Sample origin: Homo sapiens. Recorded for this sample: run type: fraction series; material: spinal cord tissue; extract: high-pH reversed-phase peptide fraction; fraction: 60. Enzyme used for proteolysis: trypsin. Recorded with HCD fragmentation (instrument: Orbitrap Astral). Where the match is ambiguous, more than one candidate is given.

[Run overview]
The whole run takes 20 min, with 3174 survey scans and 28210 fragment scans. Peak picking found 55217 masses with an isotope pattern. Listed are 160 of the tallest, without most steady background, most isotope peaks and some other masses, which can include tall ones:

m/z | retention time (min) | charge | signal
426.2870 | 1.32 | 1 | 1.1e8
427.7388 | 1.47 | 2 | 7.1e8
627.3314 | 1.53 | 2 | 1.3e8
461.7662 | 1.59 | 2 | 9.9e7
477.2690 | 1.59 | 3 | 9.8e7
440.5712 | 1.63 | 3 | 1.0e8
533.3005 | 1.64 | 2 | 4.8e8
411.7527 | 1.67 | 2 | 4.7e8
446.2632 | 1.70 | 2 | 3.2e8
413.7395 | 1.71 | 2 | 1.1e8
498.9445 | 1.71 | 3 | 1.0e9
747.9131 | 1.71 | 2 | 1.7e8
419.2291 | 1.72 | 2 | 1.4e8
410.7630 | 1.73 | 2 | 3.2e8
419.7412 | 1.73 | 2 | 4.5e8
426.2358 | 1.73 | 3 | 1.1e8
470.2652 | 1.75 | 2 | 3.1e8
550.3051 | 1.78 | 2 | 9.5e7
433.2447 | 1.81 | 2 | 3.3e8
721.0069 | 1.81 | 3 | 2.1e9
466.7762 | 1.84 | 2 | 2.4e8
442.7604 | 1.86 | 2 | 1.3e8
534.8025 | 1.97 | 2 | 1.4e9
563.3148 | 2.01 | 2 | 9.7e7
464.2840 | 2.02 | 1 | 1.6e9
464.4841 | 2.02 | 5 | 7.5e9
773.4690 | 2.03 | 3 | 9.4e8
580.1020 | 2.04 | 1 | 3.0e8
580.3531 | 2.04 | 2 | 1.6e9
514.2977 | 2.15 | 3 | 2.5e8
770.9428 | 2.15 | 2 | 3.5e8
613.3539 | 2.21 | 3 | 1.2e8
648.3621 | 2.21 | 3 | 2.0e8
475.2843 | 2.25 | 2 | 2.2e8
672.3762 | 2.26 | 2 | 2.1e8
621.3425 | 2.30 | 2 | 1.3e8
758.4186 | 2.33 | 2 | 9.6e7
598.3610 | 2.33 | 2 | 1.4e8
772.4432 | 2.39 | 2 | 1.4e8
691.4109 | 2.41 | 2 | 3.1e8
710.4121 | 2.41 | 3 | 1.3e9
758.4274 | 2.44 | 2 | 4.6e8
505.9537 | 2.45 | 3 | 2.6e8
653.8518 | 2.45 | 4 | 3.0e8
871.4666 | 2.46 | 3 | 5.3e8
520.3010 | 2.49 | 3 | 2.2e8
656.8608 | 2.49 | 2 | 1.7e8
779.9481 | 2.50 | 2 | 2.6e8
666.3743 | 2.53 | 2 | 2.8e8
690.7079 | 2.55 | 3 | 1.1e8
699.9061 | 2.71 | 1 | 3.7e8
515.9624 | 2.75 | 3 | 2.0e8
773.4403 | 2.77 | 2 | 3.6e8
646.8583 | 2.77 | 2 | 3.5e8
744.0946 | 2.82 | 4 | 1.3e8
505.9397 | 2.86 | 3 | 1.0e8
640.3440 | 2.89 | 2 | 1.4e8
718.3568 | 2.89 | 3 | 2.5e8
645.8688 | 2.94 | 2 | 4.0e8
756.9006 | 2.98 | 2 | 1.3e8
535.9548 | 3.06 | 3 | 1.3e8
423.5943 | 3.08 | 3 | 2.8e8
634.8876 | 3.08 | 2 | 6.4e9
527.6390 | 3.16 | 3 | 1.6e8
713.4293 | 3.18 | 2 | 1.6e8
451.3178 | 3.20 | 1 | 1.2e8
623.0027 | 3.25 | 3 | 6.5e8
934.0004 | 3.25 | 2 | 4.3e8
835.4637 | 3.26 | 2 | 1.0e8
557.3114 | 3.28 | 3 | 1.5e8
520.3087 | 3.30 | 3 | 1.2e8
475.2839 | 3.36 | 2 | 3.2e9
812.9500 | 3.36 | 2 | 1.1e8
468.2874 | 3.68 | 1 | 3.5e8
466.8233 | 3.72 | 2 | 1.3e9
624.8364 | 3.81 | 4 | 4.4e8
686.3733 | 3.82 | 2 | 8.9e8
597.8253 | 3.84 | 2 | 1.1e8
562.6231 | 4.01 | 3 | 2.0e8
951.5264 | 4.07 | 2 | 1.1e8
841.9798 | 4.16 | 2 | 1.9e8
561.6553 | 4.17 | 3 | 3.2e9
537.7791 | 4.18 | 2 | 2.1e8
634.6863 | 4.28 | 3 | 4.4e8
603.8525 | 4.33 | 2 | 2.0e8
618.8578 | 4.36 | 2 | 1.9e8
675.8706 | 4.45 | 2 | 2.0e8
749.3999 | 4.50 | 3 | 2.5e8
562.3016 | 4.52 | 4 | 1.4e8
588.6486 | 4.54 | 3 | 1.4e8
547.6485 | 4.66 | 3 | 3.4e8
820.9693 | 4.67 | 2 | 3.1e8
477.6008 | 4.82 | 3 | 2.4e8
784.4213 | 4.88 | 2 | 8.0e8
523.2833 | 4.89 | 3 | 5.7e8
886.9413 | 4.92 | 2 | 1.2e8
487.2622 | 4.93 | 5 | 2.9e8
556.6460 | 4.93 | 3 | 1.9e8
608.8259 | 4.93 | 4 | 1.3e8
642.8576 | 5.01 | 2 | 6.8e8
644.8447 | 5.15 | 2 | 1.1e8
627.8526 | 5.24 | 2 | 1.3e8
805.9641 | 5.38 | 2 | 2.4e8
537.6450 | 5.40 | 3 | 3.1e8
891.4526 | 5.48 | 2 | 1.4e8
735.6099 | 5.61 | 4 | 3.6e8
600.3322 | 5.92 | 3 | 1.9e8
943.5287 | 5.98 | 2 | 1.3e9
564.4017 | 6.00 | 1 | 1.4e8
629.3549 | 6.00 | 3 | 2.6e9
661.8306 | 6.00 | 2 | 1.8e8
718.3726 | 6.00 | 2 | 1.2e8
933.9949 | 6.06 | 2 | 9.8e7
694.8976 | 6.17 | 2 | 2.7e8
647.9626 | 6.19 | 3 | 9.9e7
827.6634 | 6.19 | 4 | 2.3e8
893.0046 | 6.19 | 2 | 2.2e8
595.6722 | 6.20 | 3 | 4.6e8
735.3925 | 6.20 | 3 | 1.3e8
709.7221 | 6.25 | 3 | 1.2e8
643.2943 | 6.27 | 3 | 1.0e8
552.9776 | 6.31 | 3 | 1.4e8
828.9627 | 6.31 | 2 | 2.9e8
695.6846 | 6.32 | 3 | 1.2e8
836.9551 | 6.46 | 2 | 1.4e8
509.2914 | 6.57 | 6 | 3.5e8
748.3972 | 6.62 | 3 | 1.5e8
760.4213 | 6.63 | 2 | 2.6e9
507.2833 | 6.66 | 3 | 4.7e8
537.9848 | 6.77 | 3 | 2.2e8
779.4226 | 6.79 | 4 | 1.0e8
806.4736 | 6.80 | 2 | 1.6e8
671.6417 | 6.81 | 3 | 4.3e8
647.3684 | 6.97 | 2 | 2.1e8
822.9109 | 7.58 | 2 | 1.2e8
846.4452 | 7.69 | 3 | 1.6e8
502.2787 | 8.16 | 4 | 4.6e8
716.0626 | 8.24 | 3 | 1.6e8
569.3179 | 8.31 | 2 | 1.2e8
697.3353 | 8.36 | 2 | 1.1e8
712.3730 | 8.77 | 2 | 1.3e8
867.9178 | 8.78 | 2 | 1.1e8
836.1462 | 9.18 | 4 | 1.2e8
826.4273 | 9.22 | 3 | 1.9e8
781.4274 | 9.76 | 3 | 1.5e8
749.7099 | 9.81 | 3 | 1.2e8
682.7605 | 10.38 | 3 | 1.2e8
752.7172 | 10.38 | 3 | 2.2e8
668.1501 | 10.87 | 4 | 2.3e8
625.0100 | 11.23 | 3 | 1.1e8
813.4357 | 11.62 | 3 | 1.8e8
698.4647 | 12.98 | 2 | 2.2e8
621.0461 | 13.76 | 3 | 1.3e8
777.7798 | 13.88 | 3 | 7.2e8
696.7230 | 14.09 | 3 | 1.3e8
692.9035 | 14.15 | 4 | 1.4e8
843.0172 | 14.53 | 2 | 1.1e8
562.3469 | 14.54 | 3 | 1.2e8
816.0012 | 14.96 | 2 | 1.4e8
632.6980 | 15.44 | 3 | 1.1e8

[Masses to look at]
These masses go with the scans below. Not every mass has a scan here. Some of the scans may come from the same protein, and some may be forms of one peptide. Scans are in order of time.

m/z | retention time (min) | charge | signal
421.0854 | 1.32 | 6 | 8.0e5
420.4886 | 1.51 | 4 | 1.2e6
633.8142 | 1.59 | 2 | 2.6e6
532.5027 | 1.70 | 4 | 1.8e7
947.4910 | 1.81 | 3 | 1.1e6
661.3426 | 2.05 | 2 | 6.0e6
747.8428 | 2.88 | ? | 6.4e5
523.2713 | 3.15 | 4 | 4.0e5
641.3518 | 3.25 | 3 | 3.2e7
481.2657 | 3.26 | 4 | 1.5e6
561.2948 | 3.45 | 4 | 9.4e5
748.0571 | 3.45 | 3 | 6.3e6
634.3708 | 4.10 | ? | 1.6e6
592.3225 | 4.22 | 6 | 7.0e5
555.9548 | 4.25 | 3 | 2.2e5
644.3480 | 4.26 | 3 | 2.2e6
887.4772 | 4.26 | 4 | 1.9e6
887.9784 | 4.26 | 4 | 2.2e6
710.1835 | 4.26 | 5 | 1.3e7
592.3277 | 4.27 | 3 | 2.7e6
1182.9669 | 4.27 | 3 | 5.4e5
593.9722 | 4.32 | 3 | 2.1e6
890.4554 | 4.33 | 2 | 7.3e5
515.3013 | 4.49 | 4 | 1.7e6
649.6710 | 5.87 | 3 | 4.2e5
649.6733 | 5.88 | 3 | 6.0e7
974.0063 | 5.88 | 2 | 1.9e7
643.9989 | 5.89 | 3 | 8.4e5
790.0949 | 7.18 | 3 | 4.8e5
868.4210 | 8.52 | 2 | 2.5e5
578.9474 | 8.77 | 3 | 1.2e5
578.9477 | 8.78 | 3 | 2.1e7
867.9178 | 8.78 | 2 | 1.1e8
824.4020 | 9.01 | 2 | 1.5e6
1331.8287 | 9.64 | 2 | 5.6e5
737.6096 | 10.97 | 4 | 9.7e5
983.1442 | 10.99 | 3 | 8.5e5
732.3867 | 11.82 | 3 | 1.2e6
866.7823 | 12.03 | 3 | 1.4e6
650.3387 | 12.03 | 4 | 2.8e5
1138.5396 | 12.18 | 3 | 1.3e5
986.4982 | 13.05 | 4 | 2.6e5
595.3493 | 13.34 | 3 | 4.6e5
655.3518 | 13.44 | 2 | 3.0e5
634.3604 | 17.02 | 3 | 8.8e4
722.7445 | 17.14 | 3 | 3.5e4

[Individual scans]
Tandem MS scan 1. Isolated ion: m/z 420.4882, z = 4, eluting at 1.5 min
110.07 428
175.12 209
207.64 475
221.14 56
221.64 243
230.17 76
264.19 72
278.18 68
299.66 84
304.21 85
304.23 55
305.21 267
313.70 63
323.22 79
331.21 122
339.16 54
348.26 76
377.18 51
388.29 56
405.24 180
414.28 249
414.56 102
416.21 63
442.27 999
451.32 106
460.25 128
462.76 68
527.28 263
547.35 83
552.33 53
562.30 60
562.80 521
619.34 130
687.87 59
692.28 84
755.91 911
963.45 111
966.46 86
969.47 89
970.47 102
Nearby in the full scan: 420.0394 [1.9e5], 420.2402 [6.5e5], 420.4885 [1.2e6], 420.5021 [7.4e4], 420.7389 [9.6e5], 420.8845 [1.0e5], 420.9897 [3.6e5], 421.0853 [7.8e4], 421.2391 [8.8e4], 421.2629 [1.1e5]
Best candidate: [+304.2071]-HIAEDSDRK[+304.2071] (firm, 99%)
From: a variant or close relative of Tropomyosin alpha-4 chain (TPM4, P67936)
Matched peaks: 451.32 [y1], 304.21 [y2 2+], 405.24 [y4 2+], 462.76 [y5 2+], 527.28 [y6 2+], 562.80 [y7 2+], 619.34 [y8 2+], 442.27 [b1], 221.64 [b1 2+], 278.18 [b2 2+], 313.70 [b3 2+], 414.28 [a1], 110.07 [imm. H], 305.21 [tag ion]

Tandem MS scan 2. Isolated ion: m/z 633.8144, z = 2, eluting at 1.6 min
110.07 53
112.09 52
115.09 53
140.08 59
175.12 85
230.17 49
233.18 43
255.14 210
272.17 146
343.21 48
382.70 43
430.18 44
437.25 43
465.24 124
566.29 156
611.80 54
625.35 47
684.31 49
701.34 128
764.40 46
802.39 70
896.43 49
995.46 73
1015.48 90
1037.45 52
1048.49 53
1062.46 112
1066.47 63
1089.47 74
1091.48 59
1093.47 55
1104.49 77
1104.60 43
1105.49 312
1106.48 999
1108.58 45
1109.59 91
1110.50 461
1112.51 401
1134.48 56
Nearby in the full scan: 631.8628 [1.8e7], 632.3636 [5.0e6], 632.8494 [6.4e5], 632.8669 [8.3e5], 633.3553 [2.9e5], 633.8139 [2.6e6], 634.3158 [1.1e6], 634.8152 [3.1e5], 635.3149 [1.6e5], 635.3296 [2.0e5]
Best candidate: [+304.2071]-C[+57.0215]TPTC[+57.0215]APR (firm, 99%)
From: Isoform 2 of Latent-transforming growth factor beta-binding protein 4 (LTBP4, Q8N2S1-2)
Matched peaks: 175.12 [y1], 272.17 [y2], 343.21 [y3], 701.34 [y6], 802.39 [y7], 465.24 [b1], 566.29 [b2], 764.40 [b4], 995.46 [b6], 255.14 [y2-NH3], 684.31 [y6-NH3], 437.25 [a1], 430.18 [int PTC[+57.0215]A], 112.09 [imm. R-NH3]

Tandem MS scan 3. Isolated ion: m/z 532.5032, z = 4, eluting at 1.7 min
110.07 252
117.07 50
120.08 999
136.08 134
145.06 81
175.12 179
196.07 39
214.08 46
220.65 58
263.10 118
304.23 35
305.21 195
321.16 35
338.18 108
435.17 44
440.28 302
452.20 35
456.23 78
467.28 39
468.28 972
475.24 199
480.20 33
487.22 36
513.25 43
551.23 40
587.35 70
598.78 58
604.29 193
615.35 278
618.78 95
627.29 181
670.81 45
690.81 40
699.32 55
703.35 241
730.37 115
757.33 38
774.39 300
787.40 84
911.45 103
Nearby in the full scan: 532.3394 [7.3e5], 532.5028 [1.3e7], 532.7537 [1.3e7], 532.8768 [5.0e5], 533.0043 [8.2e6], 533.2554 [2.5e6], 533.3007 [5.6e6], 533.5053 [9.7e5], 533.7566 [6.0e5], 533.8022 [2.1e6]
Best candidate: [+304.2071]-YFDGSGGNNHAVEHYR (firm, 99%)
From: Ubiquitin carboxyl-terminal hydrolase 5 (USP5, P45974)
Matched peaks: 175.12 [y1], 338.18 [y2], 475.24 [y3], 604.29 [y4], 703.35 [y5], 774.39 [y6], 911.45 [y7], 456.23 [y7 2+], 513.25 [y8 2+], 598.78 [y10 2+], 627.29 [y11 2+], 670.81 [y12 2+], 699.32 [y13 2+], 468.28 [b1], 615.35 [b2], 730.37 [b3], 787.40 [b4], 321.16 [y2-NH3], 618.78 [y11-NH3 2+], 440.28 [a1], 587.35 [a2], 117.07 [int GS-CO], 145.06 [int GS], 263.10 [int FD], 110.07 [imm. H], 120.08 [imm. F], 136.08 [imm. Y], 305.21 [tag ion]

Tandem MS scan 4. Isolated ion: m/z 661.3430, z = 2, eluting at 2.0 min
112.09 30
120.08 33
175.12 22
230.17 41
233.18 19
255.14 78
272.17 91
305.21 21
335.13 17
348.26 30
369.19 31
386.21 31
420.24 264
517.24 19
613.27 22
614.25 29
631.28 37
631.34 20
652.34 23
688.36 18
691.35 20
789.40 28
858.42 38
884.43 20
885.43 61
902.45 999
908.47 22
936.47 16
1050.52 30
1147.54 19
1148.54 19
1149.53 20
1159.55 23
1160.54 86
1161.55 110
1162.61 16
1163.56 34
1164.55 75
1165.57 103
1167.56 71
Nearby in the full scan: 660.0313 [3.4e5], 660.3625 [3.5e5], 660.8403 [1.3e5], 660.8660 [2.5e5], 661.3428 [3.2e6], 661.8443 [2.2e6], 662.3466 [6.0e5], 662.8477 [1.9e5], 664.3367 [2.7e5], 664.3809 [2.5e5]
Best candidate: [+304.2071]-DPNGTFNPR (firm, 99%)
From: 1-phosphatidylinositol 4,5-bisphosphate phosphodiesterase delta-1 (PLCD1, P51178)
Matched peaks: 175.12 [y1], 272.17 [y2], 386.21 [y3], 691.35 [y6], 902.45 [y8], 420.24 [b1], 631.34 [b3], 688.36 [b4], 789.40 [b5], 936.47 [b6], 1050.52 [b7], 255.14 [y2-NH3], 369.19 [y3-NH3], 884.43 [y8-H2O], 885.43 [y8-NH3], 908.47 [a6], 652.34 [prec-H2O 2+], 517.24 [int PNGTF], 631.28 [int PNGTFN], 112.09 [imm. R-NH3], 120.08 [imm. F], 305.21 [tag ion]

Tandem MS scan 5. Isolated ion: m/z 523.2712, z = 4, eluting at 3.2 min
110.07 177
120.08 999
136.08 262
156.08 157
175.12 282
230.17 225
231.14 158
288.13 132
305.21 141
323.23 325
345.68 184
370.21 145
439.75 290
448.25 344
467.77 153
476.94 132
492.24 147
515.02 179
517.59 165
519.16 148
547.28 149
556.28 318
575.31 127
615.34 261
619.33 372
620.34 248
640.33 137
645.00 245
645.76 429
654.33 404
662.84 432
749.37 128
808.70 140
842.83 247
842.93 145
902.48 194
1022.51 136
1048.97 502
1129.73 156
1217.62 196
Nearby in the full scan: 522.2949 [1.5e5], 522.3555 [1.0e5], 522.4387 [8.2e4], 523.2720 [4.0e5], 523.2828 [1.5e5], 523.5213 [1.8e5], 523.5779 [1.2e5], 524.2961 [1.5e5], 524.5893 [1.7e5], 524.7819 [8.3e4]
Best candidate: [+304.2071]-EQGFGGVTDAIGADHRR (good, 90%)
From: Dihydroorotate dehydrogenase (quinone), mitochondrial (DHODH, Q02127)
Matched peaks: 175.12 [y1], 448.25 [y8 2+], 556.28 [y10 2+], 662.84 [y13 2+], 619.33 [b3], 547.28 [y10-H2O 2+], 654.33 [y13-NH3 2+], 749.37 [b4-NH3], 110.07 [imm. H], 120.08 [imm. F], 305.21 [tag ion]

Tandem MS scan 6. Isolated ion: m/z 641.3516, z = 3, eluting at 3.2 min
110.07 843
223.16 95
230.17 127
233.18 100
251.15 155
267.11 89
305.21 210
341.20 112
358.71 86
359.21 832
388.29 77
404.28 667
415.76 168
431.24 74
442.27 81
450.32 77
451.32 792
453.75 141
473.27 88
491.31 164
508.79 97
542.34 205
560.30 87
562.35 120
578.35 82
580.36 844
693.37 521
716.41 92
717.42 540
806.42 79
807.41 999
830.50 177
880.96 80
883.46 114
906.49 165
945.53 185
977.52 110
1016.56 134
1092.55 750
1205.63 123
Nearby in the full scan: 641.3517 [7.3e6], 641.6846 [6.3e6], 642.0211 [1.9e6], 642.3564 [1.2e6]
Best candidate: [+304.2071]-VSSDNVADLHEK[+304.2071] (firm, 99%)
From: Proteasome subunit beta type-5 (PSMB5, P28074)
Matched peaks: 451.32 [y1], 580.36 [y2], 717.42 [y3], 359.21 [y3 2+], 830.50 [y4], 415.76 [y4 2+], 945.53 [y5], 473.27 [y5 2+], 1016.56 [y6], 508.79 [y6 2+], 404.28 [b1], 491.31 [b2], 578.35 [b3], 693.37 [b4], 807.41 [b5], 906.49 [b6], 977.52 [b7], 1092.55 [b8], 1205.63 [b9], 562.35 [y2-H2O], 223.16 [int LH-CO], 251.15 [int LH], 267.11 [int HE], 110.07 [imm. H], 305.21 [tag ion]

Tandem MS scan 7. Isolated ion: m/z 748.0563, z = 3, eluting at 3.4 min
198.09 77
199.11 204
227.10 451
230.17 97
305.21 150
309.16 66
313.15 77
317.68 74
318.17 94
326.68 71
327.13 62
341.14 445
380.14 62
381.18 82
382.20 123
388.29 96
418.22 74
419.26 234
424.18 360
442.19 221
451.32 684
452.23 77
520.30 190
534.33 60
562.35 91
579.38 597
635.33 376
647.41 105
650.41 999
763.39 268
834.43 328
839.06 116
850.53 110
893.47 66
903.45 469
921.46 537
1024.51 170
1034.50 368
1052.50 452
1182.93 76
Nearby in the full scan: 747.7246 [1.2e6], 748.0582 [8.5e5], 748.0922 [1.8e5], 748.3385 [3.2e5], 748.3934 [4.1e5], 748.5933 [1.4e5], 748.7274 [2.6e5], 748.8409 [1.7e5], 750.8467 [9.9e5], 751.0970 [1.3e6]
Best candidate: [+304.2071]-NTDQASMPENTVAQK[+304.2071] (firm, 99%)
From: Myosin-10 (MYH10, P35580)
Matched peaks: 451.32 [y1], 579.38 [y2], 650.41 [y3], 850.53 [y5], 419.26 [b1], 520.30 [b2], 635.33 [b3], 763.39 [b4], 834.43 [b5], 921.46 [b6], 1052.50 [b7], 562.35 [y2-NH3], 903.45 [b6-H2O], 1034.50 [b7-H2O], 893.47 [a6], 1024.51 [a7], 199.11 [int PE-CO], 227.10 [int PE], 341.14 [int PEN], 442.19 [int PENT], 305.21 [tag ion]

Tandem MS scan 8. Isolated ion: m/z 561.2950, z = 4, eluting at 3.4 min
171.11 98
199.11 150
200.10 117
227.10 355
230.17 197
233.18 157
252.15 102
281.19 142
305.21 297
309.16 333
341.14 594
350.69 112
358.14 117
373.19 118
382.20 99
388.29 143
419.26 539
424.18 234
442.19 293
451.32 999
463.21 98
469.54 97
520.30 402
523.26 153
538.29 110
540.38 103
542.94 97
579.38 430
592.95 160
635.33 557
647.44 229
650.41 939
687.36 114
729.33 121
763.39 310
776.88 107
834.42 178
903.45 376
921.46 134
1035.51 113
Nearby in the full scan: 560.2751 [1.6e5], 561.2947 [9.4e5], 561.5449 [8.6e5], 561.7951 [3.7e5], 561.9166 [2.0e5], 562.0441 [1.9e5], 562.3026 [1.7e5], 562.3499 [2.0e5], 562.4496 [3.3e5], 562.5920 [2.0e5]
Same neutral mass as scan 7, at another charge and at about the same time. The peaks in common include that scan's b2, b3, b4, b5, b6, y1, y2 and y3.
Best candidate: [+304.2071]-NTDQASMPENTVAQK[+304.2071] (firm, 99%)
From: Myosin-10 (MYH10, P35580)
Matched peaks: 451.32 [y1], 579.38 [y2], 650.41 [y3], 419.26 [b1], 520.30 [b2], 635.33 [b3], 763.39 [b4], 834.42 [b5], 921.46 [b6], 903.45 [b6-H2O], 171.11 [int VA], 199.11 [int PE-CO], 200.10 [int QA], 227.10 [int PE], 341.14 [int PEN], 442.19 [int PENT], 305.21 [tag ion]

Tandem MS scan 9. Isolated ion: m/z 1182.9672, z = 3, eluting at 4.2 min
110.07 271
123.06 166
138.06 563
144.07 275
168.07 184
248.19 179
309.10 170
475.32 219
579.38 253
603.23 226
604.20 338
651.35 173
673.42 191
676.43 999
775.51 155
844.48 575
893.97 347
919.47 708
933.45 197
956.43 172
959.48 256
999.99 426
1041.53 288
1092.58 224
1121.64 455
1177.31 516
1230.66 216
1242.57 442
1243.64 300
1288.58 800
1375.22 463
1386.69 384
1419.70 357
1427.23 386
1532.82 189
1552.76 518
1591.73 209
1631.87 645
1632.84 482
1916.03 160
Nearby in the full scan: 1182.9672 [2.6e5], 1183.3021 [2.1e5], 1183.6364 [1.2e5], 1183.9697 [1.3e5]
Best candidate: [+304.2071]-RAEHQDK[+304.2071]VDEVPGLSGQSDDVPAGK[+304.2071] (good, 90%)
From: Breast carcinoma-amplified sequence 1 (BCAS1, O75363)
Matched peaks: 579.38 [y3], 676.43 [y4], 775.51 [y5], 1092.58 [y8], 1631.87 [y14], 1375.22 [y21 2+], 1041.53 [b6], 844.48 [b9 2+], 1916.03 [b11], 1386.69 [b20 2+], 1427.23 [b21-H2O 2+], 1177.31 [prec-NH3 3+], 110.07 [imm. H]

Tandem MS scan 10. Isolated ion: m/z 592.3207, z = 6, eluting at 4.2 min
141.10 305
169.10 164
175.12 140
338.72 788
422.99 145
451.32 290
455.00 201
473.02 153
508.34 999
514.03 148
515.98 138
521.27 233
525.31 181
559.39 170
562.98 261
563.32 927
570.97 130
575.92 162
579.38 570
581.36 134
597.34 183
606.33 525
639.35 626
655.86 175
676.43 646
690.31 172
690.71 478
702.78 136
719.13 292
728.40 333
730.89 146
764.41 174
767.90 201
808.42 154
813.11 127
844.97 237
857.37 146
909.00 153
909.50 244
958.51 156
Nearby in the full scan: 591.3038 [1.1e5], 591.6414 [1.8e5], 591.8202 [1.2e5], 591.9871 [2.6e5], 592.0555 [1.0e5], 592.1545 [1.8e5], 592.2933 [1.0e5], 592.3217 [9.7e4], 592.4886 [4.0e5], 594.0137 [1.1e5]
Best candidate: [+304.2071]-RAEHQDK[+304.2071]VDEVPGLSGQSDDVPAGK[+304.2071] selected as M+2 (good, 90%)
From: Breast carcinoma-amplified sequence 1 (BCAS1, O75363)
Matched peaks: 451.32 [y1], 508.34 [y2], 579.38 [y3], 676.43 [y4], 338.72 [y4 2+], 767.90 [y13 2+], 521.27 [b6 2+], 563.32 [b9 3+], 909.00 [b10 2+], 606.33 [b10 3+], 639.35 [b11 3+], 690.71 [b13 3+], 728.40 [b14 3+], 909.50 [b10 2+ isotope]

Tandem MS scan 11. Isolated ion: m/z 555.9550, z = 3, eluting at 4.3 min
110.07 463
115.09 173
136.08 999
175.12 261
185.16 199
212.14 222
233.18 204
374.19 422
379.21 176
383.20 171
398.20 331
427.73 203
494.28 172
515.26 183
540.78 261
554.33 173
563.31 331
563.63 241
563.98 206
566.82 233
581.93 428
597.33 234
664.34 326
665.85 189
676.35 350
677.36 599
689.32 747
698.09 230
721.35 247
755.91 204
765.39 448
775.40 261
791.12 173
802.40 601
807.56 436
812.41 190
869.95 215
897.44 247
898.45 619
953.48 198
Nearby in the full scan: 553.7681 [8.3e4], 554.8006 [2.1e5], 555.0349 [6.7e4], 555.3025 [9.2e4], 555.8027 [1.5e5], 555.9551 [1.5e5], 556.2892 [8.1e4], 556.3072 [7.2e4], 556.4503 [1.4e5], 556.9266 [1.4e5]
Best candidate: [+304.2071]-MGGNTVIEGVNDR (good, 90%)
From: Unconventional myosin-Vc (MYO5C, Q9NQX4)
Matched peaks: 175.12 [y1], 689.32 [y6], 802.40 [y7], 664.34 [b4], 765.39 [b5]

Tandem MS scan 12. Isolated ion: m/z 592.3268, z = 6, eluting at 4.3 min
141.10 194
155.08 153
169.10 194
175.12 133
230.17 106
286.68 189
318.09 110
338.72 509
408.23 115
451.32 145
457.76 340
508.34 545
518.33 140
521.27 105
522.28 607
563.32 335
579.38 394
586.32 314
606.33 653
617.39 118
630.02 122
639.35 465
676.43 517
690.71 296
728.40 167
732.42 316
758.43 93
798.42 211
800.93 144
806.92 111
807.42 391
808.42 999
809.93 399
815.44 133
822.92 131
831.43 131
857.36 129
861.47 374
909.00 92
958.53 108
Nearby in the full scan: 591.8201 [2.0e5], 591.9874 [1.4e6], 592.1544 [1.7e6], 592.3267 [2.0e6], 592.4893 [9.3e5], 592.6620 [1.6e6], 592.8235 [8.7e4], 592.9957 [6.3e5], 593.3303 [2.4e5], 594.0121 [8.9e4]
Best candidate: [+304.2071]-RAEHQDK[+304.2071]VDEVPGLSGQSDDVPAGK[+304.2071] selected as M+2 (good, 90%)
From: Breast carcinoma-amplified sequence 1 (BCAS1, O75363)
Matched peaks: 451.32 [y1], 508.34 [y2], 579.38 [y3], 676.43 [y4], 338.72 [y4 2+], 521.27 [b6 2+], 563.32 [b9 3+], 909.00 [b10 2+], 606.33 [b10 3+], 958.53 [b11 2+], 639.35 [b11 3+], 690.71 [b13 3+], 728.40 [b14 3+], 807.42 [y14-H2O 2+], 141.10 [int PA-CO], 155.08 [int PG], 169.10 [int PA], 318.09 [int SDD]

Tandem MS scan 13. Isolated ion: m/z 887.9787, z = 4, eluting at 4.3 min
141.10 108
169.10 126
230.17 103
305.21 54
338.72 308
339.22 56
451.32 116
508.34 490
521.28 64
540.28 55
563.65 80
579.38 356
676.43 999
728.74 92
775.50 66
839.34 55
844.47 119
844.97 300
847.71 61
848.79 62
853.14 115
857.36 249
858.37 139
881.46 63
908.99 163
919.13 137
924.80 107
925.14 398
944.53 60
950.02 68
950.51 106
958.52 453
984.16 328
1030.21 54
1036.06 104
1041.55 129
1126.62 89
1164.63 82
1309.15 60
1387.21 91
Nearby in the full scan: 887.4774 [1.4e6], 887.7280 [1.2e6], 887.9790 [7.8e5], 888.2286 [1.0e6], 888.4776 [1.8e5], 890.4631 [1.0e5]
Best candidate: [+304.2071]-RAEHQDK[+304.2071]VDEVPGLSGQSDDVPAGK[+304.2071] selected as M+2 (good, 90%)
From: Breast carcinoma-amplified sequence 1 (BCAS1, O75363)
Matched peaks: 451.32 [y1], 508.34 [y2], 579.38 [y3], 676.43 [y4], 338.72 [y4 2+], 775.50 [y5], 1041.55 [b6], 521.28 [b6 2+], 844.47 [b9 2+], 908.99 [b10 2+], 958.52 [b11 2+], 924.80 [b20 3+], 950.02 [b11-NH3 2+], 1126.62 [b15-H2O 2+], 141.10 [int PA-CO], 169.10 [int PA], 540.28 [int PGLSGQ], 305.21 [tag ion], 844.97 [b9 2+ isotope], 925.14 [b20 3+ isotope], 950.51 [b11-NH3 2+ isotope]

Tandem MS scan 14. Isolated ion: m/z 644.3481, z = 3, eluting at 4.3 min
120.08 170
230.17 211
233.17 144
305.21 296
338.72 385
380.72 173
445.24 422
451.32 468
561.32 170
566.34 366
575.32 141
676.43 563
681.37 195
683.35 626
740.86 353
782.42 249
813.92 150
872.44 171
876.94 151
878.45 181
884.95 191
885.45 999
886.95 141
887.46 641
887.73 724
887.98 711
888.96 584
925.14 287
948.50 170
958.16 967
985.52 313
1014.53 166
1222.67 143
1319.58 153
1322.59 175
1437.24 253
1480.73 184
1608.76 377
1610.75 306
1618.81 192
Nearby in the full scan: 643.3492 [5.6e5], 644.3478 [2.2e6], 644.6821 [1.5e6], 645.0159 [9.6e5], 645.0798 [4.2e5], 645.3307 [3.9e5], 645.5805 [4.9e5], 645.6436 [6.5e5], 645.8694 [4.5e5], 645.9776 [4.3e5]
Best candidate: [+304.2071]-PSRDELFTDDK[+304.2071] (firm, 99%)
From: Carnitine O-palmitoyltransferase 2, mitochondrial (CPT2, P23786)
Matched peaks: 451.32 [y1], 566.34 [y2], 681.37 [y3], 782.42 [y4], 380.72 [b4 2+], 445.24 [b5 2+], 575.32 [b7 2+], 683.35 [b9 2+], 1480.73 [b10], 740.86 [b10 2+], 872.44 [b5-NH3], 985.52 [b6-NH3], 120.08 [imm. F], 305.21 [tag ion]

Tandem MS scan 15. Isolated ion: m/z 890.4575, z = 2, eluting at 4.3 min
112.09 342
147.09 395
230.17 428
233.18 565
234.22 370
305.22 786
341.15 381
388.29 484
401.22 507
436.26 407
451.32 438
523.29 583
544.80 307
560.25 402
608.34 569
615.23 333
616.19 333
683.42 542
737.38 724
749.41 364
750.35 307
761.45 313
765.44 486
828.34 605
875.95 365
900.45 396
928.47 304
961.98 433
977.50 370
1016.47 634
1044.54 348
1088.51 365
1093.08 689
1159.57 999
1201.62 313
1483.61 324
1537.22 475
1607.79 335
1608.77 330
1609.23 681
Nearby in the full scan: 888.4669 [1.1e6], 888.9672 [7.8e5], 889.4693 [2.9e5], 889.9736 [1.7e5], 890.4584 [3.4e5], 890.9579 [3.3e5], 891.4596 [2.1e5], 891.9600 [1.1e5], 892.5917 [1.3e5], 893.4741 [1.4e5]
Best candidate: [+304.2071]-MSVDYN[+0.9840]GEQK[+304.2071] (good, 85%); alternatively anything else (speculative, 15%)
From: Inactive phospholipase C-like protein 1 (PLCL1, Q15111)
Matched peaks: 451.32 [y1], 765.44 [y4], 436.26 [b1], 523.29 [b2], 737.38 [b4], 900.45 [b5], 305.22 [tag ion]

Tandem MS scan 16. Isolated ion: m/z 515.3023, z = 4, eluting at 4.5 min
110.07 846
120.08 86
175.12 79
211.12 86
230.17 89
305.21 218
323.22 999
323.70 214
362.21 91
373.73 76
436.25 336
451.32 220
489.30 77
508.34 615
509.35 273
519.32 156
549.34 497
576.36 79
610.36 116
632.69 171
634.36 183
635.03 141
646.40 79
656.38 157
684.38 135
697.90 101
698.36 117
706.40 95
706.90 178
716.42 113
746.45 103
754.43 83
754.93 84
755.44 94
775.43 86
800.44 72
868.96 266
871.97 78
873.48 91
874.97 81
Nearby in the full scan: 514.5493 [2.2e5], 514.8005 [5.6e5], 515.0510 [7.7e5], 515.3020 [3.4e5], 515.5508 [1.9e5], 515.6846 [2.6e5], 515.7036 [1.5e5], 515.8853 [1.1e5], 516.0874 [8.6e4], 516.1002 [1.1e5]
Best candidate: no reliable match

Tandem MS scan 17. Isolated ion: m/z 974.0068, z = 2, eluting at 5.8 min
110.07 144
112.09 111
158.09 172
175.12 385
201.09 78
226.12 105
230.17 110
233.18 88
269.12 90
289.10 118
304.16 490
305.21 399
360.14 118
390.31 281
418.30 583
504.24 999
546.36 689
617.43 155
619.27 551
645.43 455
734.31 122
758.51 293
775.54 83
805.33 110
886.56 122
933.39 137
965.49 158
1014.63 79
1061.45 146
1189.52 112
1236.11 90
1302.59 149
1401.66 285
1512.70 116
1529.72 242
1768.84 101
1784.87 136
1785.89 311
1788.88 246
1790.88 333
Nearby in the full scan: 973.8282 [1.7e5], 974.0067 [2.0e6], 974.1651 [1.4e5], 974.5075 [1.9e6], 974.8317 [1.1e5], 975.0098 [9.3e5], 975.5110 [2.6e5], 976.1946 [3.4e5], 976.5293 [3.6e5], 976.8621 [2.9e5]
Best candidate: [+304.2071]-IQVLQQQADDAEER (firm, 99%)
From: a variant or close relative of Tropomyosin alpha-4 chain (TPM4, P67936)
Matched peaks: 175.12 [y1], 304.16 [y2], 504.24 [y4], 619.27 [y5], 805.33 [y7], 933.39 [y8], 1061.45 [y9], 1189.52 [y10], 1302.59 [y11], 1401.66 [y12], 1529.72 [y13], 418.30 [b1], 546.36 [b2], 645.43 [b3], 758.51 [b4], 886.56 [b5], 1014.63 [b6], 158.09 [y1-NH3], 1512.70 [y13-NH3], 390.31 [a1], 617.43 [a3], 965.49 [prec-NH3 2+], 201.09 [int AE], 112.09 [imm. R-NH3], 305.21 [tag ion]

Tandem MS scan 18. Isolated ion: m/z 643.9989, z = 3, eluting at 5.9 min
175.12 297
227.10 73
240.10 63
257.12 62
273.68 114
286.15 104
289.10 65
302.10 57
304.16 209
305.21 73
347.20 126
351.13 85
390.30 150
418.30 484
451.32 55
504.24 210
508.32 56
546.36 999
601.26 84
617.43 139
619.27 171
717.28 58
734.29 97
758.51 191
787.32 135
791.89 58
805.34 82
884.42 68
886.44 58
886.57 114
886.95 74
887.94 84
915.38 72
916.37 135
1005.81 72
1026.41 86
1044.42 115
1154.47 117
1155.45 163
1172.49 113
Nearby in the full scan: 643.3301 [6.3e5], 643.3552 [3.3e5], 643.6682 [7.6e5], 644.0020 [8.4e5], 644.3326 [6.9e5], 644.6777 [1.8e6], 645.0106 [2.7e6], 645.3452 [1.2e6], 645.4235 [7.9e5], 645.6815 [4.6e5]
Against scan 17, this peptide measures about 17.02 Da lighter. The peaks in common include that scan's b2, b4, b5, y1, y2, y4, y5 and y7. Moved by the same mass: that scan's y9 to 1044.42, y10 to 1172.49.
Best candidate: [+304.2071]-IQVLQQ[-17.0265]QADDAEER (tentative, 55%); alternatively [+304.2071]-IQVLQQQ[-17.0265]ADDAEER (speculative, 20%); alternatively anything else (speculative, 25%)
From: a variant or close relative of Tropomyosin alpha-4 chain (TPM4, P67936), if the peptide is right
Matched peaks for the leading candidate: 175.12 [y1], 304.16 [y2], 504.24 [y4], 619.27 [y5], 734.29 [y6], 805.34 [y7], 1044.42 [y9], 1172.49 [y10], 418.30 [b1], 546.36 [b2], 758.51 [b4], 886.57 [b5], 286.15 [y2-H2O], 601.26 [y5-H2O], 787.32 [y7-H2O], 915.38 [y8-H2O], 916.37 [y8-NH3], 1026.41 [y9-H2O], 1154.47 [y10-H2O], 1155.45 [y10-NH3], 390.30 [a1], 617.43 [a3], 240.10 [int QQ[-17.0265]], 302.10 [int ADD], 305.21 [tag ion]

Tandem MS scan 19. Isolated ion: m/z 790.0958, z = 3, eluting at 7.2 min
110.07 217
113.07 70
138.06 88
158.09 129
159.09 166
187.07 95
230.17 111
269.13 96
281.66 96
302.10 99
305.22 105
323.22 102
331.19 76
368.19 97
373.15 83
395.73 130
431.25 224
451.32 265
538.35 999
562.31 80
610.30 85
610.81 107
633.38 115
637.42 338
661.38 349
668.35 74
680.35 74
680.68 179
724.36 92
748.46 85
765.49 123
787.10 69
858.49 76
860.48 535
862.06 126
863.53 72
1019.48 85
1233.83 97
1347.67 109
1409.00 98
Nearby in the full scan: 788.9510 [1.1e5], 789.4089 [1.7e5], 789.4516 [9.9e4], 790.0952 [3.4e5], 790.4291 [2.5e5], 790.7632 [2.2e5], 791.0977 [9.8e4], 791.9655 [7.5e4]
Best candidate: [+304.2071]-QEVQAWDGEVRQ[+0.9840]VSK[+304.2071] (tentative, 50%); alternatively [+304.2071]-QEVQAWDGEVRQVSK[+304.2071] selected as M+1 (speculative, 35%); alternatively anything else (speculative, 15%)
From: Ubiquitin carboxyl-terminal hydrolase 5 (USP5, P45974)
Matched peaks for the leading candidate: 451.32 [y1], 538.35 [y2], 637.42 [y3], 562.31 [b2], 661.38 [b3], 860.48 [b5], 748.46 [y4-H2O], 633.38 [a3], 187.07 [int GE], 302.10 [int DGE], 373.15 [int AWD], 159.09 [imm. W]

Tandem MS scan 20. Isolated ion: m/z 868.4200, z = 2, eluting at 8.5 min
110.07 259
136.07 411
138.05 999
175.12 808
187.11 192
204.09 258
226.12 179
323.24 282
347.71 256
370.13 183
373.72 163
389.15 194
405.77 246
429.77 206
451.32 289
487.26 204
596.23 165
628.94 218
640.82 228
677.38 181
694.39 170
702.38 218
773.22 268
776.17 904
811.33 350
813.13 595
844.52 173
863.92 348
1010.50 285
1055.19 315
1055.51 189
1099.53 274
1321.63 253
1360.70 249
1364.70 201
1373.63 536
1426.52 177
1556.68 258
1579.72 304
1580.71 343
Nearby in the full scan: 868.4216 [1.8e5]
Best candidate: unassigned

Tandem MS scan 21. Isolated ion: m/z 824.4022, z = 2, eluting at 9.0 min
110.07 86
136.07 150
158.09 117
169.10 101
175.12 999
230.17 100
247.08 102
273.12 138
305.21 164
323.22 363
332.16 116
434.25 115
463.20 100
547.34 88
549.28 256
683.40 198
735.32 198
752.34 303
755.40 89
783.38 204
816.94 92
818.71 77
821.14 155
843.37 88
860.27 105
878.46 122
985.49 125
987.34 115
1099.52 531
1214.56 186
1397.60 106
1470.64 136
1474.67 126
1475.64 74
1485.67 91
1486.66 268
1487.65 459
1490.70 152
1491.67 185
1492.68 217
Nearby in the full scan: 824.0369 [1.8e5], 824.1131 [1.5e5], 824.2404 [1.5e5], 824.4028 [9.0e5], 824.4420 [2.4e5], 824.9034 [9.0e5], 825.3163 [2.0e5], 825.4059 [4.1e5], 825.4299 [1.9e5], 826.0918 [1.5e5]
Best candidate: [+304.2071]-EDFSLPAYMDR (firm, 99%)
From: Cytochrome c oxidase subunit 4 isoform 1, mitochondrial (COX4I1, P13073)
Matched peaks: 175.12 [y1], 752.34 [y6], 1099.52 [y9], 1214.56 [y10], 434.25 [b1], 549.28 [b2], 783.38 [b4], 158.09 [y1-NH3], 273.12 [y2-NH3], 735.32 [y6-NH3], 878.46 [b5-H2O], 169.10 [int PA], 332.16 [int PAY], 463.20 [int PAYM], 136.07 [imm. Y], 305.21 [tag ion]

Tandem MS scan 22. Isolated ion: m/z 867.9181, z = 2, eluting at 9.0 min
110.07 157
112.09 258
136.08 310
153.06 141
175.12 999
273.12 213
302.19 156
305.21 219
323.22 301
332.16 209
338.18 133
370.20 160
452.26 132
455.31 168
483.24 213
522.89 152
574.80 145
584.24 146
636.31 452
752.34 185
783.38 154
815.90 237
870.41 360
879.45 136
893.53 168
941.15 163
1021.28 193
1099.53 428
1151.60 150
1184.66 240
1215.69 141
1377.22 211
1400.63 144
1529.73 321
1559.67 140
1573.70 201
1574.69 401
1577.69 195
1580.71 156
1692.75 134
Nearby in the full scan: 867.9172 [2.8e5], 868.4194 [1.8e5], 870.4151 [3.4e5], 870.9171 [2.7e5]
Against scan 21, the neutral mass is about 87.03 Da heavier. The peaks in common include that scan's y1, y6 and y9. Shifted by that mass: that scan's b2 to 636.31 (b3 here), b4 to 870.41 (b5 here).
Best candidate: [+304.2071]-SEDFSLPAYMDR (firm, 99%)
From: Cytochrome c oxidase subunit 4 isoform 1, mitochondrial (COX4I1, P13073)
Matched peaks: 175.12 [y1], 584.24 [y4], 752.34 [y6], 1099.53 [y9], 636.31 [b3], 783.38 [b4], 870.41 [b5], 1151.60 [b8], 273.12 [y2-NH3], 332.16 [int PAY], 112.09 [imm. R-NH3], 136.08 [imm. Y], 305.21 [tag ion]

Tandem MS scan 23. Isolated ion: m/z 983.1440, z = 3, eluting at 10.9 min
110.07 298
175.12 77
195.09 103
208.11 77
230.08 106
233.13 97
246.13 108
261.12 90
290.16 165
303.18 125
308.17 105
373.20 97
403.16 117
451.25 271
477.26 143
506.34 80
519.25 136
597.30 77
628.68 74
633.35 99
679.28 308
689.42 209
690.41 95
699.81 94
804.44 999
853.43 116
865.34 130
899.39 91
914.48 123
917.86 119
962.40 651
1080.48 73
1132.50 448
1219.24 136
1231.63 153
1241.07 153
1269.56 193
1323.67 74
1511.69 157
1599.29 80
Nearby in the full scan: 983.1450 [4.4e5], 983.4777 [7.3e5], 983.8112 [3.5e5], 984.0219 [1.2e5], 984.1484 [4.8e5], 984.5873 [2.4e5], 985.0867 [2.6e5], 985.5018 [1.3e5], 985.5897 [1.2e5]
Best candidate: [+304.2071]-GDVIDPYVC[+57.0215]IEIHGIPADC[+57.0215]SEQR (firm, 99%)
From: Inactive phospholipase C-like protein 1 (PLCL1, Q15111)
Matched peaks: 175.12 [y1], 303.18 [y2], 519.25 [y4], 679.28 [y5], 865.34 [y7], 962.40 [y8], 1132.50 [y10], 1269.56 [y11], 1511.69 [y13], 477.26 [b2], 689.42 [b4], 804.44 [b5], 1323.67 [b9], 195.09 [int HG], 233.13 [int PY-CO], 261.12 [int PY], 308.17 [int IHG], 403.16 [int C[+57.0215]IE], 110.07 [imm. H]

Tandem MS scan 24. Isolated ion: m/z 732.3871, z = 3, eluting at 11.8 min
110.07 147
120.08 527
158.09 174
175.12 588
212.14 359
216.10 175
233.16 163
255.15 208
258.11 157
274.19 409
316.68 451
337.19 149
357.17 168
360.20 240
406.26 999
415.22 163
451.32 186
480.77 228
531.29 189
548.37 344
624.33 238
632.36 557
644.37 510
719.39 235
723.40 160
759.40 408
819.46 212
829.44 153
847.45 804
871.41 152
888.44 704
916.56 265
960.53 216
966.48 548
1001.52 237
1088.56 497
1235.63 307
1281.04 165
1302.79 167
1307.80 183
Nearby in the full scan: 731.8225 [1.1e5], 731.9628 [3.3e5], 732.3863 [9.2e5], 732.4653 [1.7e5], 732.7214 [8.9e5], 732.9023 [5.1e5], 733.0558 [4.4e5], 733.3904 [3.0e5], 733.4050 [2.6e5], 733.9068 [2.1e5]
Best candidate: [+304.2071]-TPESQLFSIEDIQEVR (firm, 99%)
From: 1-phosphatidylinositol 4,5-bisphosphate phosphodiesterase delta-1 (PLCD1, P51178)
Matched peaks: 175.12 [y1], 274.19 [y2], 531.29 [y4], 644.37 [y5], 759.40 [y6], 888.44 [y7], 1001.52 [y8], 1088.56 [y9], 1235.63 [y10], 406.26 [b1], 632.36 [b3], 719.39 [b4], 847.45 [b5], 960.53 [b6], 158.09 [y1-NH3], 871.41 [y7-NH3], 829.44 [b5-H2O], 216.10 [int SQ], 258.11 [int QE], 357.17 [int DIQ], 120.08 [imm. F]

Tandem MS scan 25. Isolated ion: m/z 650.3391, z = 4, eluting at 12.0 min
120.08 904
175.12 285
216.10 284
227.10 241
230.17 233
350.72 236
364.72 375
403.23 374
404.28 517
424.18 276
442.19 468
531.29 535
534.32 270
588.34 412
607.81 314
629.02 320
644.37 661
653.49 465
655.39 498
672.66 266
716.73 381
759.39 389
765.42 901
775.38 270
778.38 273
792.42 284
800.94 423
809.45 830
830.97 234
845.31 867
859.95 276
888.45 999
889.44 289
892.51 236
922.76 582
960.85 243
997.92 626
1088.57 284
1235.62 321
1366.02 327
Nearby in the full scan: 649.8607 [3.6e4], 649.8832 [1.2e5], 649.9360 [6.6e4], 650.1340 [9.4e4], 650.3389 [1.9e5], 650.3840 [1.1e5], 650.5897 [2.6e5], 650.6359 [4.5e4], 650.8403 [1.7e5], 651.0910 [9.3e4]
Relative to scan 24, this peptide measures about 403.19 Da heavier. The peaks in common include that scan's y1, y4, y5, y6, y7, y9 and y10.
Best candidate: [+304.2071]-VM[+15.9949]RTPESQ[+0.9840]LFSIEDIQEVR (good, 85%); alternatively anything else (speculative, 15%)
From: 1-phosphatidylinositol 4,5-bisphosphate phosphodiesterase delta-1 (PLCD1, P51178)
Matched peaks: 175.12 [y1], 403.23 [y3], 531.29 [y4], 644.37 [y5], 759.39 [y6], 888.45 [y7], 1088.57 [y9], 1235.62 [y10], 404.28 [b1], 120.08 [imm. F]

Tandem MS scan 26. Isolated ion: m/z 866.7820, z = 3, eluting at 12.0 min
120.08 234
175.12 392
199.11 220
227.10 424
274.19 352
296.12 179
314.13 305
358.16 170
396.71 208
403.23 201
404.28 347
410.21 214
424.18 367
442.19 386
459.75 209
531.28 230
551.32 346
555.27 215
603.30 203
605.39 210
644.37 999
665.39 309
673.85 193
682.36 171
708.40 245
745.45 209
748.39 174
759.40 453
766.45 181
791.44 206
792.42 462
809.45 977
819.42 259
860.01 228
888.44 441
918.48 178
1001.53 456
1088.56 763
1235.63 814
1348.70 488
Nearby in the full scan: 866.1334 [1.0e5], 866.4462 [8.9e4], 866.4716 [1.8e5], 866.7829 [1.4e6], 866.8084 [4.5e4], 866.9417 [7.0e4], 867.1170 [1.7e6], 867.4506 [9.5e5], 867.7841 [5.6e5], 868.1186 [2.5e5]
Same neutral mass as scan 25, at another charge and at about the same time. A modification may sit on another residue here, which would move the fragments between the two sites. The peaks in common include scan 25's y1, y3, y4, y5, y6, y7, y9 and y10.
Best candidate: [+304.2071]-VM[+15.9949]R[+0.9840]TPESQLFSIEDIQEVR (good, 90%)
From: 1-phosphatidylinositol 4,5-bisphosphate phosphodiesterase delta-1 (PLCD1, P51178)
Matched peaks: 175.12 [y1], 274.19 [y2], 403.23 [y3], 531.28 [y4], 644.37 [y5], 759.40 [y6], 888.44 [y7], 1001.53 [y8], 1088.56 [y9], 1235.63 [y10], 1348.70 [y11], 404.28 [b1], 551.32 [b2], 708.40 [b3], 809.45 [b4], 682.36 [b9 2+], 745.45 [b4-CH4SO], 791.44 [b4-H2O], 792.42 [b4-NH3], 396.71 [b4-NH3 2+], 673.85 [b9-NH3 2+], 199.11 [int TP], 227.10 [int PE], 296.12 [int PES-H2O], 314.13 [int PES], 358.16 [int IED], 442.19 [int PESQ], 555.27 [int PESQL], 120.08 [imm. F]

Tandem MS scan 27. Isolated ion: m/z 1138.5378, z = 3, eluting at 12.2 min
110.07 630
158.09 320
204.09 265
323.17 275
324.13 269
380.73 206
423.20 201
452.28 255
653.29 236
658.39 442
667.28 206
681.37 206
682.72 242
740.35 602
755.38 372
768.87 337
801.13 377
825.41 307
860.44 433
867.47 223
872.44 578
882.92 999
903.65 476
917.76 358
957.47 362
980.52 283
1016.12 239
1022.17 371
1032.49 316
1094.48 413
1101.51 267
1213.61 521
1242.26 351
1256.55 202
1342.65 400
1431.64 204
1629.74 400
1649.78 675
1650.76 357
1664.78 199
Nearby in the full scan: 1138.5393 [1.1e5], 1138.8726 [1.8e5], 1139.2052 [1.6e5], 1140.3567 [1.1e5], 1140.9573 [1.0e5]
Best candidate: no confident match

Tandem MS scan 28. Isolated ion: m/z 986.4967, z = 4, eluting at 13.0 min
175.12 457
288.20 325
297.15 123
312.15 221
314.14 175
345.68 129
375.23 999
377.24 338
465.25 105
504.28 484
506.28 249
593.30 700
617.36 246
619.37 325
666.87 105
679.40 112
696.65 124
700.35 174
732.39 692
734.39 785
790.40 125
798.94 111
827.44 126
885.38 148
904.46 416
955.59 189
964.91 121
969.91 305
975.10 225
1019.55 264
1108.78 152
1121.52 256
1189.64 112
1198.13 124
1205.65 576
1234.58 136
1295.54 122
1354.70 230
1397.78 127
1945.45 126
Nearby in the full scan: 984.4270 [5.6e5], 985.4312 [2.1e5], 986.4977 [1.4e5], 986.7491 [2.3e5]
Best candidate: [+304.2071]-C[+57.0215]QPVDC[+57.0215]GIPESIEN[+0.9840]GK[+304.2071]VEDPESTLFGSVIR selected as M+1 (good, 90%)
From: Complement C1s subcomponent (C1S, P09871)
Matched peaks: 175.12 [y1], 288.20 [y2], 1205.65 [y11], 1019.55 [y16 2+], 1198.13 [y19 2+], 1354.70 [y22 2+], 465.25 [b1], 593.30 [b2], 904.46 [b5], 1121.52 [b7], 1234.58 [b8], 1189.64 [y19-NH3 2+], 312.15 [int PVD], 314.14 [int PES]

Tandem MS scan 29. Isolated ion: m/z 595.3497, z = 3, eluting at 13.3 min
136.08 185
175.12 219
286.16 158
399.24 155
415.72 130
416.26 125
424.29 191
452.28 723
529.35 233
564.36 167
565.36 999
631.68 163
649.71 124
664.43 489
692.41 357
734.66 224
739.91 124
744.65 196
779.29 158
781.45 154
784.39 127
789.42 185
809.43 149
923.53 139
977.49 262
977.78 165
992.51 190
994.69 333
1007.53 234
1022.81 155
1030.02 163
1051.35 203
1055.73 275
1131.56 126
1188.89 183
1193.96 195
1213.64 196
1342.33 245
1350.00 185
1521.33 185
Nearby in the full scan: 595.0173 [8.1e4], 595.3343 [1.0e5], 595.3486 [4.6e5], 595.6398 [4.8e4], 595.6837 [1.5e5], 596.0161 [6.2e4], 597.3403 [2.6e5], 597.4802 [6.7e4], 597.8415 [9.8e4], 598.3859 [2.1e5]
Best candidate: [+304.2071]-FIVLSNNYLQIR (firm, 99%)
From: Neural cell adhesion molecule 1 (NCAM1, P13591)
Matched peaks: 175.12 [y1], 416.26 [y3], 529.35 [y4], 692.41 [y5], 1007.53 [y8], 452.28 [b1], 565.36 [b2], 664.43 [b3], 399.24 [y3-NH3], 789.42 [y6-NH3], 424.29 [a1], 136.08 [imm. Y]

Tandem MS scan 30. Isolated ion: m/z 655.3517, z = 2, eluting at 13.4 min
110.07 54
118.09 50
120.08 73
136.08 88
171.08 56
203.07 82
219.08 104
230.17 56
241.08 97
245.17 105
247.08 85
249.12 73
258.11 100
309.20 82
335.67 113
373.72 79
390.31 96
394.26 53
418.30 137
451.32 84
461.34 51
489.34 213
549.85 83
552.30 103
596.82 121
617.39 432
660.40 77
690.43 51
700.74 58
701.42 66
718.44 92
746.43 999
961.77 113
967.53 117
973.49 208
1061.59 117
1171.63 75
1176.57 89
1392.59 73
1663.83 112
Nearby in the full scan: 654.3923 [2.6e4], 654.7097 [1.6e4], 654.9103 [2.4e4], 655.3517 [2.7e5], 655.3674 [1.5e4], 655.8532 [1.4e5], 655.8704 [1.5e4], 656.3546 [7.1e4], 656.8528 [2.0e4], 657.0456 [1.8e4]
Best candidate: [+304.2071]-LAQELSDMV (firm, 99%)
From: 1-phosphatidylinositol 4,5-bisphosphate phosphodiesterase delta-1 (PLCD1, P51178)
Matched peaks: 118.09 [y1], 249.12 [y2], 418.30 [b1], 489.34 [b2], 617.39 [b3], 746.43 [b4], 1061.59 [b7], 390.31 [a1], 461.34 [a2], 718.44 [a4], 203.07 [int SD], 219.08 [int DM-CO], 247.08 [int DM], 258.11 [int QE]

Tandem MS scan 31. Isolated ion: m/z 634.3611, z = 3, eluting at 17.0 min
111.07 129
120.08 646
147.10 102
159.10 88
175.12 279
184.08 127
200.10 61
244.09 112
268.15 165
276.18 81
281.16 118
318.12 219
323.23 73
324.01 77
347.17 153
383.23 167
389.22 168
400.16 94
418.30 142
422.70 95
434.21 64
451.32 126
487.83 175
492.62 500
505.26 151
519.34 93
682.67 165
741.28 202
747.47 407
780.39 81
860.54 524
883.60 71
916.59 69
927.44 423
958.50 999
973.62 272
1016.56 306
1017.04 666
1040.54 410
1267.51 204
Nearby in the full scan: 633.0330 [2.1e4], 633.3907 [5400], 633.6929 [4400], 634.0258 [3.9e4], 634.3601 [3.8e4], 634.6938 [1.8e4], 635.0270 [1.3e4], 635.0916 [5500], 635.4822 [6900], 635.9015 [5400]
Best candidate: [+304.2071]-ITDIIIFFQAVC[+57.0215]R selected as M+1 (firm, 99%)
From: Myosin-10 (MYH10, P35580)
Matched peaks: 175.12 [y1], 434.21 [y3], 505.26 [y4], 780.39 [y6], 927.44 [y7], 1040.54 [y8], 418.30 [b1], 519.34 [b2], 747.47 [b4], 860.54 [b5], 973.62 [b6], 318.12 [y2-NH3], 200.10 [int QA], 120.08 [imm. F]

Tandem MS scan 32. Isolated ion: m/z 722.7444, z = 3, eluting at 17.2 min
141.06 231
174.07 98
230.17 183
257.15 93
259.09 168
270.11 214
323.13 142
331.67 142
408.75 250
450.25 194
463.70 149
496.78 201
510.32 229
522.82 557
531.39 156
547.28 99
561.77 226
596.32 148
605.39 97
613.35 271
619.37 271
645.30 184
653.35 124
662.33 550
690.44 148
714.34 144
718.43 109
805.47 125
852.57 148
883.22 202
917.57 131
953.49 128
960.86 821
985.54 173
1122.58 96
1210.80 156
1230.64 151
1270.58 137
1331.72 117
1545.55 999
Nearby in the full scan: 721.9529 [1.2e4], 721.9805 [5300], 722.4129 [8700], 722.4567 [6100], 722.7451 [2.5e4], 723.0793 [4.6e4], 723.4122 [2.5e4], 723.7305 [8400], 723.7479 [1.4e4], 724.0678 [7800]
Best candidate: [+304.2071]-LNSVVQVLFSIPDFQR (fair, 75%); alternatively anything else (speculative, 25%)
From: Ubiquitin carboxyl-terminal hydrolase 5 (USP5, P45974), if the peptide is right
Matched peaks: 450.25 [y3], 662.33 [y5], 331.67 [y5 2+], 1122.58 [y9], 619.37 [b3], 718.43 [b4], 645.30 [y5-NH3], 1331.72 [y11-H2O]

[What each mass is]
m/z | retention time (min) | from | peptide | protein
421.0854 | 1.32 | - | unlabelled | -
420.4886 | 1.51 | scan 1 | [+304.2071]-HIAEDSDRK[+304.2071] | a variant or close relative of TPM4
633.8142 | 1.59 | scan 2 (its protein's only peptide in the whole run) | [+304.2071]-C[+57.0215]TPTC[+57.0215]APR | LTBP4 (rests on one peptide)
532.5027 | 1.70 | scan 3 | [+304.2071]-YFDGSGGNNHAVEHYR | USP5
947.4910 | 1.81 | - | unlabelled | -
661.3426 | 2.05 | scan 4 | [+304.2071]-DPNGTFNPR | PLCD1
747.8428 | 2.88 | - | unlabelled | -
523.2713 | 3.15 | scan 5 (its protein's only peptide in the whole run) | [+304.2071]-EQGFGGVTDAIGADHRR | DHODH (rests on one peptide)
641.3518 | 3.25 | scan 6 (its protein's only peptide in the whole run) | [+304.2071]-VSSDNVADLHEK[+304.2071] | PSMB5 (rests on one peptide)
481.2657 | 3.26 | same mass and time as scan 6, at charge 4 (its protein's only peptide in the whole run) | [+304.2071]-VSSDNVADLHEK[+304.2071] | PSMB5 (rests on one peptide)
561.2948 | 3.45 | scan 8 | [+304.2071]-NTDQASMPENTVAQK[+304.2071] | MYH10
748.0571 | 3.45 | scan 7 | [+304.2071]-NTDQASMPENTVAQK[+304.2071] | MYH10
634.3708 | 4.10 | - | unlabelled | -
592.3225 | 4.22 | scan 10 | [+304.2071]-RAEHQDK[+304.2071]VDEVPGLSGQSDDVPAGK[+304.2071] selected as M+2 | BCAS1
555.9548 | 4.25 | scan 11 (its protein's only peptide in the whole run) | [+304.2071]-MGGNTVIEGVNDR | MYO5C (rests on one peptide)
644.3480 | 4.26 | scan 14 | [+304.2071]-PSRDELFTDDK[+304.2071] | CPT2
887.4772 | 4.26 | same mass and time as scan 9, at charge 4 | [+304.2071]-RAEHQDK[+304.2071]VDEVPGLSGQSDDVPAGK[+304.2071] | BCAS1
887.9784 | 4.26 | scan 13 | [+304.2071]-RAEHQDK[+304.2071]VDEVPGLSGQSDDVPAGK[+304.2071] selected as M+2 | BCAS1
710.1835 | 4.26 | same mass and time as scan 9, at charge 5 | [+304.2071]-RAEHQDK[+304.2071]VDEVPGLSGQSDDVPAGK[+304.2071] | BCAS1
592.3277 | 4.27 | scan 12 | [+304.2071]-RAEHQDK[+304.2071]VDEVPGLSGQSDDVPAGK[+304.2071] selected as M+2 | BCAS1
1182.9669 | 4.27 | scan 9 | [+304.2071]-RAEHQDK[+304.2071]VDEVPGLSGQSDDVPAGK[+304.2071] | BCAS1
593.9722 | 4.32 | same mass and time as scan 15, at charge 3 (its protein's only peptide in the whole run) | [+304.2071]-MSVDYN[+0.9840]GEQK[+304.2071] | PLCL1 (rests on one peptide)
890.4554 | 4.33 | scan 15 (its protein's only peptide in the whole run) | [+304.2071]-MSVDYN[+0.9840]GEQK[+304.2071] | PLCL1 (rests on one peptide)
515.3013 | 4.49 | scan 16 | unlabelled | -
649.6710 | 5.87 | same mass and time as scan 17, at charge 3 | [+304.2071]-IQVLQQQADDAEER | a variant or close relative of TPM4
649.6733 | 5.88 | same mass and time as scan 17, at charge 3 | [+304.2071]-IQVLQQQADDAEER | a variant or close relative of TPM4
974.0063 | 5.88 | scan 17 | [+304.2071]-IQVLQQQADDAEER | a variant or close relative of TPM4
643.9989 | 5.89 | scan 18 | [+304.2071]-IQVLQQ[-17.0265]QADDAEER (uncertain) | a variant or close relative of TPM4, if the peptide is right
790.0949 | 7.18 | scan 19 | [+304.2071]-QEVQAWDGEVRQ[+0.9840]VSK[+304.2071] (uncertain) | USP5
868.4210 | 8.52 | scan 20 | unlabelled | -
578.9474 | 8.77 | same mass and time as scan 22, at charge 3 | [+304.2071]-SEDFSLPAYMDR | COX4I1
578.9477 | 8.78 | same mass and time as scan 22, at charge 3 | [+304.2071]-SEDFSLPAYMDR | COX4I1
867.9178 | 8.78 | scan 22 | [+304.2071]-SEDFSLPAYMDR | COX4I1
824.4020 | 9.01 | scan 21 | [+304.2071]-EDFSLPAYMDR | COX4I1
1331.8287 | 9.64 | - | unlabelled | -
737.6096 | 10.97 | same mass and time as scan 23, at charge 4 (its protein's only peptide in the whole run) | [+304.2071]-GDVIDPYVC[+57.0215]IEIHGIPADC[+57.0215]SEQR | PLCL1 (rests on one peptide)
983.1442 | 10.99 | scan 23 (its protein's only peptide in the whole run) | [+304.2071]-GDVIDPYVC[+57.0215]IEIHGIPADC[+57.0215]SEQR | PLCL1 (rests on one peptide)
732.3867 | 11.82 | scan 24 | [+304.2071]-TPESQLFSIEDIQEVR | PLCD1
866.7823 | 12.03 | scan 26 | [+304.2071]-VM[+15.9949]R[+0.9840]TPESQLFSIEDIQEVR | PLCD1
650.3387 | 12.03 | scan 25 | [+304.2071]-VM[+15.9949]RTPESQ[+0.9840]LFSIEDIQEVR | PLCD1
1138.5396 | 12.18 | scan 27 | unlabelled | -
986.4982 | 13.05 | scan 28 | [+304.2071]-C[+57.0215]QPVDC[+57.0215]GIPESIEN[+0.9840]GK[+304.2071]VEDPESTLFGSVIR selected as M+1 | C1S
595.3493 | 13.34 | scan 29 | [+304.2071]-FIVLSNNYLQIR | NCAM1
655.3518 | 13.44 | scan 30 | [+304.2071]-LAQELSDMV | PLCD1
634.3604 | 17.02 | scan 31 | [+304.2071]-ITDIIIFFQAVC[+57.0215]R selected as M+1 | MYH10
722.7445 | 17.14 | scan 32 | [+304.2071]-LNSVVQVLFSIPDFQR (uncertain) | USP5, if the peptide is right

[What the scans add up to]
- Scans 1 and 17: 2 peptides of Tropomyosin alpha-4 chain (TPM4, P67936) or of its close relatives. Scan 18 may belong here too.
- Scans 3 and 19: 2 peptides of Ubiquitin carboxyl-terminal hydrolase 5 (USP5, P45974). These scans cover residues 164-178 and 223-238 of its 858 residues. Scan 32 may belong here too.
- Scans 4, 24, 25, 26 and 30: 4 peptides of 1-phosphatidylinositol 4,5-bisphosphate phosphodiesterase delta-1 (PLCD1, P51178). These scans cover residues 58-76, 488-496 and 610-618 of its 756 residues.
- Scans 7, 8 and 31: 2 peptides of Myosin-10 (MYH10, P35580). These scans cover residues 366-380 and 786-798 of its 1976 residues.
- Scans 15 and 23: 2 peptides of Inactive phospholipase C-like protein 1 (PLCL1, Q15111). These scans cover residues 568-577 and 743-765 of its 1095 residues.
- Scans 21 and 22: 2 peptides of Cytochrome c oxidase subunit 4 isoform 1, mitochondrial (COX4I1, P13073). These scans cover residues 30-41 of its 169 residues.